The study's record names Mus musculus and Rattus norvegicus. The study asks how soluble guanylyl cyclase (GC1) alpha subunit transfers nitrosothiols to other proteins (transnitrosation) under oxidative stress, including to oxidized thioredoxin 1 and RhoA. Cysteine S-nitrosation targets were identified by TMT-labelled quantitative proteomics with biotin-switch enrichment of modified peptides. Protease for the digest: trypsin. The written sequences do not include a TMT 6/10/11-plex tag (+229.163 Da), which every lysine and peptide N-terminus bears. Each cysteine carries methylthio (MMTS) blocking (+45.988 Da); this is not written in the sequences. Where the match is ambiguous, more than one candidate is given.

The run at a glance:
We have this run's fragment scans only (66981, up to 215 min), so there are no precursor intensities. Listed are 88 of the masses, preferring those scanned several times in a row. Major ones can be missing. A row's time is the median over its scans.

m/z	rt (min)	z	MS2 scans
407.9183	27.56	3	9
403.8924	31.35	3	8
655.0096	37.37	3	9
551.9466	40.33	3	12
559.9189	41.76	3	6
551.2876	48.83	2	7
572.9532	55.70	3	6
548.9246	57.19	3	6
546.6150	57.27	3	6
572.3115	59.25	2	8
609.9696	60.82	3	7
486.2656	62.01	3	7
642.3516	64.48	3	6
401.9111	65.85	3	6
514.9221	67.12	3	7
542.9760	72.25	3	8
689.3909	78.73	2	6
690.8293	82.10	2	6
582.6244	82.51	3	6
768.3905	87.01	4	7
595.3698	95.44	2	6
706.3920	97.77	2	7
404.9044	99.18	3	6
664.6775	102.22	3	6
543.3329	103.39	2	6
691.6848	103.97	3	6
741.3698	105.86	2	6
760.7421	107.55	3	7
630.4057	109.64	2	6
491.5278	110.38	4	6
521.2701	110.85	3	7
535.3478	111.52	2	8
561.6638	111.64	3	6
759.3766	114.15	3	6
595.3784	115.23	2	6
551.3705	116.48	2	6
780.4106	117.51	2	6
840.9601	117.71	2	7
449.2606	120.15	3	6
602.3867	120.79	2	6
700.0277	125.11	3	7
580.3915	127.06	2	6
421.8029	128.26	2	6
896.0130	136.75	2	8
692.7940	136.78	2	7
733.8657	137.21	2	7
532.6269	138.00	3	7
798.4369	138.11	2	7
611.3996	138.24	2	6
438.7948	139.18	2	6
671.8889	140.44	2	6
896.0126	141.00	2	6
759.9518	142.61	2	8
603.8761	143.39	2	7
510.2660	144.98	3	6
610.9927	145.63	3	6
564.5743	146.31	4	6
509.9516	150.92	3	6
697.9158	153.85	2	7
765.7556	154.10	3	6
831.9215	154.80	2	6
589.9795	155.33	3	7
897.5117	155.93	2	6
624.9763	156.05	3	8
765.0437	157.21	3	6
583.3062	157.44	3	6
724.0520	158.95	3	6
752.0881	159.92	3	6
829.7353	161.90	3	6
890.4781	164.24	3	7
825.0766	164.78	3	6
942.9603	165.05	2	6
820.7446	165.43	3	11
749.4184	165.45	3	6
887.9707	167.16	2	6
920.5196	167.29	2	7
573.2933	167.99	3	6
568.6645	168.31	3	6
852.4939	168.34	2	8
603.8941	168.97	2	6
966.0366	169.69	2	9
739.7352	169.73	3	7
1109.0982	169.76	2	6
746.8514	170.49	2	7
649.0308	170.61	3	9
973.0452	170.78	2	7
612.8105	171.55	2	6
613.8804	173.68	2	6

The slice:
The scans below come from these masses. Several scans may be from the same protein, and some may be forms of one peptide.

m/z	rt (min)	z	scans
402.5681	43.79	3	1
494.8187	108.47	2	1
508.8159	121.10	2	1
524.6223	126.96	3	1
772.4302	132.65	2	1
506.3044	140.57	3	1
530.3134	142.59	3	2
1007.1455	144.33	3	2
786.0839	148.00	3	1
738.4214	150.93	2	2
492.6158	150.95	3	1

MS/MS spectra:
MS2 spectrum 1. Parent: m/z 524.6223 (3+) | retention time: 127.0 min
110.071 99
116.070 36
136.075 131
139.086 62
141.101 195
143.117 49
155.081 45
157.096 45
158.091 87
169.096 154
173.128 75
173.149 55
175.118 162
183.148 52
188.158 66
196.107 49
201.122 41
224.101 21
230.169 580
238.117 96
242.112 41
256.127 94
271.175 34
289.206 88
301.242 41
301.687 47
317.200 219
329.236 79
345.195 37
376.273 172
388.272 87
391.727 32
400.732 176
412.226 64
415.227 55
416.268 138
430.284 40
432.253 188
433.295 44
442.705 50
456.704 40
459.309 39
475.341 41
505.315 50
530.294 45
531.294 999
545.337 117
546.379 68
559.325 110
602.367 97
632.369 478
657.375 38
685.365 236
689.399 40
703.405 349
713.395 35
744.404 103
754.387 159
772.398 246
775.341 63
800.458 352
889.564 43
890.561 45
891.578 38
Leading candidate: SVDPGSPASLSGLR 99%
From: Na(+)/H(+) exchange regulatory cofactor NHE-RF2 (Nherf2, Q920G2, Rattus norvegicus)
Marked peaks: 141.101: internal-PA-CO; 155.081: internal-PG; 158.091: y1-NH3; 169.096: internal-PA; 173.128: internal-SL-CO; 175.118: y1; 201.122: internal-SL; 224.101: internal-PGS-H2O; 230.169: whole tag; 238.117: internal-SPA-H2O; 242.112: internal-PGS; 256.127: internal-SPA; 271.175: y2-NH3; 289.206: a1; 317.200: b1; 388.272: a2; 391.727: y8-H2O++; 400.732: y8++; 415.227: y4-NH3; 416.268: b2; 432.253: y4; 531.294: b3; 545.337: y5; 632.369: y6; 657.375: a5; 685.365: b5; 703.405: y7; 744.404: a6; 754.387: b6-H2O; 772.398: b6; 800.458: y8

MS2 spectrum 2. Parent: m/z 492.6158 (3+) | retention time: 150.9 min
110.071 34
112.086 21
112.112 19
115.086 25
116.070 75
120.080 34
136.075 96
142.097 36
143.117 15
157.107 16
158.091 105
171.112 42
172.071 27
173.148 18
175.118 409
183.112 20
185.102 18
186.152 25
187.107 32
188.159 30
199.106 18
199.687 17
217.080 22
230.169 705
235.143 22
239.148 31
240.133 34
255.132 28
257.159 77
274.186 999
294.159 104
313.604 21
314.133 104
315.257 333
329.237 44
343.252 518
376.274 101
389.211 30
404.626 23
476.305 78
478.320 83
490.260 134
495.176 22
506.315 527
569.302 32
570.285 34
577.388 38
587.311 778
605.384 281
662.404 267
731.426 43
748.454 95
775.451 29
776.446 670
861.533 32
Leading candidate: IYVGNLPTDVR 99%
From: Serine/arginine-rich splicing factor 9 (Srsf9, Q5PPI1, Rattus norvegicus)
Marked peaks: 112.086: R-NH3 immonium; 136.075: Y immonium; 157.107: y1-H2O; 158.091: y1-NH3; 171.112: internal-PT-CO; 172.071: internal-GN; 175.118: y1; 199.106: internal-PT; 217.080: internal-TD; 230.169: whole tag; 257.159: y2-NH3; 274.186: y2; 294.159: y5++; 314.133: internal-PTD; 315.257: a1; 343.252: b1; 389.211: y3; 478.320: a2; 490.260: y4; 506.315: b2; 569.302: y5-H2O; 570.285: y5-NH3; 577.388: a3; 587.311: y5; 605.384: b3; 662.404: b4; 748.454: a5; 776.446: b5

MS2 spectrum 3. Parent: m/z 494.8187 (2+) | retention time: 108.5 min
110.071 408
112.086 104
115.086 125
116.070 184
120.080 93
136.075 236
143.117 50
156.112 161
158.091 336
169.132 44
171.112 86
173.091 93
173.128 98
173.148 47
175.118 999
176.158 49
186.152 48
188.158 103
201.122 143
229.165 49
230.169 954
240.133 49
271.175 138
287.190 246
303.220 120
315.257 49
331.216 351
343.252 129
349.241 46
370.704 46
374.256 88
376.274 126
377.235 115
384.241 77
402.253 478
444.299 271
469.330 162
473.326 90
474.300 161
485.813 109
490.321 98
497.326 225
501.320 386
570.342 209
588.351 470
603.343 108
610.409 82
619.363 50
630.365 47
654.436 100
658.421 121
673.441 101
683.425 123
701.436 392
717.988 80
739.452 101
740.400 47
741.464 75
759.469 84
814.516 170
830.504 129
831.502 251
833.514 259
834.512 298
Leading candidate: TAVSLLR 95%
From: Plakophilin-2 (Pkp2, Q9CQ73, Mus musculus)
Marked peaks: 112.086: R-NH3 immonium; 143.117: internal-AV-CO; 158.091: y1-NH3; 171.112: internal-AV; 173.128: internal-SL-CO; 175.118: y1; 201.122: internal-SL; 230.169: whole tag; 271.175: y2-NH3; 303.220: a1; 331.216: b1; 374.256: a2; 384.241: b2-H2O; 402.253: b2; 473.326: a3; 485.813: precursor-H2O++; 501.320: b3; 570.342: b4-H2O; 588.351: b4; 658.421: y6; 673.441: a5; 683.425: b5-H2O; 701.436: b5; 814.516: b6

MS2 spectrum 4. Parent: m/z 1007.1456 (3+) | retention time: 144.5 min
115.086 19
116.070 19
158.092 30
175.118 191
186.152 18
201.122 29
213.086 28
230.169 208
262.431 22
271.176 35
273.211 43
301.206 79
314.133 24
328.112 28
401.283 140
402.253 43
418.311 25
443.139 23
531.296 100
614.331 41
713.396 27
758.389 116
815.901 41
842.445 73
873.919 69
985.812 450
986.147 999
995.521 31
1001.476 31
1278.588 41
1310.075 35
Leading candidate: not identified

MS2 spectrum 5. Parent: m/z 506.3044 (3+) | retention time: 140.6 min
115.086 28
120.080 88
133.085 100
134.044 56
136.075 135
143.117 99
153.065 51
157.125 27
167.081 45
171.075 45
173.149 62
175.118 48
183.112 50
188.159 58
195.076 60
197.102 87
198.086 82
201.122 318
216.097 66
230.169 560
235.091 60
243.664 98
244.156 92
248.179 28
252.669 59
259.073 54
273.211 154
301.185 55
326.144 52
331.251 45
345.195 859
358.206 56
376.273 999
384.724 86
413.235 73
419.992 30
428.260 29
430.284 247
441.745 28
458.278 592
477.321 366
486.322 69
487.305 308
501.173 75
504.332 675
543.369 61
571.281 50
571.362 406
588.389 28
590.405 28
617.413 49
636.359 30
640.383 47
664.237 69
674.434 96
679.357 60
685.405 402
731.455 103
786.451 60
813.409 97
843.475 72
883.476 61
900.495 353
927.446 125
Leading candidate: DLLNTGGLQK 99%
From: Plakophilin-2 (Pkp2, Q9CQ73, Mus musculus)
Marked peaks: 198.086: internal-NT-H2O; 216.097: internal-NT; 230.169: whole tag; 244.156: y2-NH3++; 252.669: y2++; 345.195: b1; 376.273: y1; 430.284: a2; 458.278: b2; 486.322: y2-H2O; 487.305: y2-NH3; 504.332: y2; 543.369: a3; 571.362: b3; 617.413: y3; 674.434: y4; 685.405: b4; 731.455: y5; 786.451: b5; 843.475: b6; 900.495: b7

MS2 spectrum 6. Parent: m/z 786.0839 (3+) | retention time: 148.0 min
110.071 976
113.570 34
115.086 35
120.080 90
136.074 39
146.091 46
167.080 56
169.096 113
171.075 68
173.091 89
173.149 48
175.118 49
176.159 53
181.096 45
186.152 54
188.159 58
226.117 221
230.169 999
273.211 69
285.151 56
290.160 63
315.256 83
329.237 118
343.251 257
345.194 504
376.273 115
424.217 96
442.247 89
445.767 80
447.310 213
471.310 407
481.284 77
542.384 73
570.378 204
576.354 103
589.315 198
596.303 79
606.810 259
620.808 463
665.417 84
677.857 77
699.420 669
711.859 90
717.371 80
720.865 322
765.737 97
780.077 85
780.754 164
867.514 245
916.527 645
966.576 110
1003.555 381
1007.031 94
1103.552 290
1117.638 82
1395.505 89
Leading candidate: DPFQESGLHLSPTAAEAK 99%
From: Na(+)/H(+) exchange regulatory cofactor NHE-RF2 (Nherf2, Q920G2, Rattus norvegicus)
Marked peaks: 110.071: H immonium; 120.080: F immonium; 173.091: internal-TA; 230.169: whole tag; 345.194: b1; 376.273: y1; 442.247: b2; 447.310: y2; 576.354: y3; 589.315: b3; 620.808: b9++; 711.859: b11-H2O++; 717.371: b4; 720.865: b11++; 780.077: precursor-H2O+++; 916.527: y7; 1003.555: y8; 1103.552: b8

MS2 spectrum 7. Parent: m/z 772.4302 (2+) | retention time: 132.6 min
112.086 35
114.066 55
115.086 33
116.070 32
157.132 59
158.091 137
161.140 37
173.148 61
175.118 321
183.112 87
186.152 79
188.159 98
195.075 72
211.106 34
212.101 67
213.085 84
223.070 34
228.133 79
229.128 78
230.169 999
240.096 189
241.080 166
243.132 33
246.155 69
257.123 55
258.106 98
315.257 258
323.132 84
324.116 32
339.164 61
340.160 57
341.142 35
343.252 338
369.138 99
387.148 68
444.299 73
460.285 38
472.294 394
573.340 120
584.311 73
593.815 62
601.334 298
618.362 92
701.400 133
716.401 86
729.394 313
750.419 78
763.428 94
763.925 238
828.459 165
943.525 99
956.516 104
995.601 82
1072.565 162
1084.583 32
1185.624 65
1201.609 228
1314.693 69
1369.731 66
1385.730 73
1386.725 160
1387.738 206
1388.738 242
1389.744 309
Leading candidate: IQ(deam)EQVQQTLAR 99%
From: Plakophilin-2 (Pkp2, Q9CQ73, Mus musculus)
Marked peaks: 112.086: R-NH3 immonium; 158.091: y1-NH3; 175.118: y1; 228.133: internal-QV; 229.128: y2-NH3; 230.169: whole tag; 240.096: internal-EQ-H2O; 246.155: y2; 257.123: internal-QQ; 258.106: internal-EQ; 315.257: a1; 343.252: b1; 369.138: internal-Q(deam)EQ-H2O; 387.148: internal-Q(deam)EQ; 444.299: a2; 460.285: y4; 472.294: b2; 573.340: a3; 584.311: b3-NH3; 601.334: b3; 701.400: a4; 716.401: y6; 729.394: b4; 763.428: precursor-H2O++; 828.459: b5; 943.525: y8; 956.516: b6; 1072.565: y9; 1084.583: b7; 1185.624: b8; 1201.609: y10

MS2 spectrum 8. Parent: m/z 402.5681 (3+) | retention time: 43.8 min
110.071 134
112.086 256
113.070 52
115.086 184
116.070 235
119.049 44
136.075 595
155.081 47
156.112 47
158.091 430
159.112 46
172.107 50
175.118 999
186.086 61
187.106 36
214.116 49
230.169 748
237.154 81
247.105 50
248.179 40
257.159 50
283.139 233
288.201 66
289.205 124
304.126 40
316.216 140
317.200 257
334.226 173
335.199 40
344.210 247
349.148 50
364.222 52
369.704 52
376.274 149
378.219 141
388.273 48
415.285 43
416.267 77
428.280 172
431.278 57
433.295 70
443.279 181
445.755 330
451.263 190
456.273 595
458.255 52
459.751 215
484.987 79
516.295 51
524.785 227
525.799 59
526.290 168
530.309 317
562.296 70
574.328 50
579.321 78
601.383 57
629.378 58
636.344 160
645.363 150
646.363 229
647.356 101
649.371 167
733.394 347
Leading candidate: SRPGQYIR 99%
From: Na(+)/H(+) exchange regulatory cofactor NHE-RF2 (Nherf2, Q920G2, Rattus norvegicus)
Marked peaks: 112.086: R-NH3 immonium; 136.075: Y immonium; 155.081: internal-PG; 158.091: y1-NH3; 175.118: y1; 186.086: internal-GQ; 230.169: whole tag; 237.154: b2++; 283.139: internal-PGQ; 288.201: y2; 289.205: a1; 317.200: b1; 349.148: internal-GQY; 369.704: b5-NH3++; 378.219: b5++; 451.263: y3; 456.273: b2-NH3; 459.751: b6++; 516.295: b7++; 562.296: y4-NH3; 579.321: y4; 636.344: y5; 733.394: y6

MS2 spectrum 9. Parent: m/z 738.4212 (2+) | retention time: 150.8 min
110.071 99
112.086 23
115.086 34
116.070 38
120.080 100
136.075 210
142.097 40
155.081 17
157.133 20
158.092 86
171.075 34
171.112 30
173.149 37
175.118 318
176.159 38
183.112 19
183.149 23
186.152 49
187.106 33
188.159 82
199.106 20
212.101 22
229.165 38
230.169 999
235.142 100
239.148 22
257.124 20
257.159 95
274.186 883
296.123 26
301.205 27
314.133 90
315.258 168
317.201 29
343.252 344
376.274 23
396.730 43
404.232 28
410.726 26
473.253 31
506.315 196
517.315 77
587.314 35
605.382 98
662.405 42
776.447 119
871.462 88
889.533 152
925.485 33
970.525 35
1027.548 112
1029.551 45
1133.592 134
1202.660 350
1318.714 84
Same neutral mass as scan 2, in a different charge state and at about the same time. The peaks in common include scan 2's b1, b2, b3, b4, b5, y1, y2 and y5.
Leading candidate: IYVGNLPTDVR 99%
From: Serine/arginine-rich splicing factor 9 (Srsf9, Q5PPI1, Rattus norvegicus)
Marked peaks: 112.086: R-NH3 immonium; 136.075: Y immonium; 158.092: y1-NH3; 171.112: internal-PT-CO; 175.118: y1; 199.106: internal-PT; 230.169: whole tag; 257.159: y2-NH3; 274.186: y2; 296.123: internal-PTD-H2O; 314.133: internal-PTD; 315.258: a1; 343.252: b1; 506.315: b2; 587.314: y5; 605.382: b3; 662.405: b4; 776.447: b5; 871.462: y8; 889.533: b6; 970.525: y9; 1133.592: y10; 1202.660: b9

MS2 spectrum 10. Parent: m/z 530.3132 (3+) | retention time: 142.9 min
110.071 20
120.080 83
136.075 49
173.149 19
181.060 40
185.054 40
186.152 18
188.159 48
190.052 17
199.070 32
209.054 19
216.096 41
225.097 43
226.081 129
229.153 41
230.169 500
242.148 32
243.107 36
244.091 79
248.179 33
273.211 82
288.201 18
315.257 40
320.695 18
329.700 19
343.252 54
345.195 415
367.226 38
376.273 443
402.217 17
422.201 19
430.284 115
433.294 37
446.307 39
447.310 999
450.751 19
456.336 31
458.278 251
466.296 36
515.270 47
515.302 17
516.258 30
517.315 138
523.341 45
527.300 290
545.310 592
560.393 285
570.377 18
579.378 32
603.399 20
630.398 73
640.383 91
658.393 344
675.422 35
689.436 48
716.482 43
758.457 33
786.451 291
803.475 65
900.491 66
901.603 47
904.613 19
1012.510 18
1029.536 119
Leading candidate: N(deam)LSLQNEIAK 99%
From: Plakophilin-2 (Pkp2, Q9CQ73, Mus musculus)
Marked peaks: 216.096: internal-NE-CO; 226.081: internal-NE-H2O; 230.169: whole tag; 242.148: internal-LQ; 243.107: internal-QN; 244.091: internal-NE; 345.195: b1; 376.273: y1; 430.284: a2; 447.310: y2; 458.278: b2; 517.315: a3; 527.300: b3-H2O; 545.310: b3; 560.393: y3; 630.398: a4; 640.383: b4-H2O; 658.393: b4; 689.436: y4; 758.457: a5; 786.451: b5; 803.475: y5; 900.491: b6; 1012.510: b7-NH3; 1029.536: b7

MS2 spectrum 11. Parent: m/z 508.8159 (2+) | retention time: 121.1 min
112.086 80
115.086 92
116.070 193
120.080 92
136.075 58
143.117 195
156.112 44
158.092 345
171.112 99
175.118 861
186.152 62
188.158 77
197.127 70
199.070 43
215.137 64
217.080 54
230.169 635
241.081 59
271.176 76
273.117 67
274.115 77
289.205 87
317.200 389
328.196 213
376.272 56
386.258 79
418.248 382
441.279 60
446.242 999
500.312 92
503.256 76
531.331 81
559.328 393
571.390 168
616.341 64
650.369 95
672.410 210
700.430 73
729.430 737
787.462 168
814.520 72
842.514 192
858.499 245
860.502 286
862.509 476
Leading candidate: SEILGLR 98%
From: Plakophilin-2 (Pkp2, Q9CQ73, Mus musculus)
Marked peaks: 112.086: R-NH3 immonium; 143.117: internal-LG-CO; 158.092: y1-NH3; 171.112: internal-LG; 175.118: y1; 230.169: whole tag; 271.176: y2-NH3; 289.205: a1; 317.200: b1; 328.196: y3-NH3; 418.248: a2; 441.279: y4-NH3; 446.242: b2; 531.331: a3; 559.328: b3; 571.390: y5; 672.410: b4; 700.430: y6; 729.430: b5; 814.520: a6; 842.514: b6

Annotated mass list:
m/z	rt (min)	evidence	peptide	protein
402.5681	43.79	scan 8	SRPGQYIR	Nherf2
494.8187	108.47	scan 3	TAVSLLR	Pkp2
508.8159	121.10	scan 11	SEILGLR	Pkp2
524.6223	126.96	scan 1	SVDPGSPASLSGLR	Nherf2
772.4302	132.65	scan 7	IQ(deam)EQVQQTLAR	Pkp2
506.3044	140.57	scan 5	DLLNTGGLQK	Pkp2
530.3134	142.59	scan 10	N(deam)LSLQNEIAK	Pkp2
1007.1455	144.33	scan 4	unknown	-
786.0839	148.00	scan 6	DPFQESGLHLSPTAAEAK	Nherf2
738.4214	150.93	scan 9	IYVGNLPTDVR	Srsf9
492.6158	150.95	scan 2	IYVGNLPTDVR	Srsf9

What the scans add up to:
- Scans 1, 6 and 8: 3 peptides of Na(+)/H(+) exchange regulatory cofactor NHE-RF2 (Nherf2, Q920G2, Rattus norvegicus). These scans cover residues 170-191 and 293-310 of its 337 residues.
- Scans 3, 5, 7, 10 and 11: 5 peptides of Plakophilin-2 (Pkp2, Q9CQ73, Mus musculus). These scans cover residues 56-66, 188-194, 662-668, 673-682 and 726-735 of its 795 residues.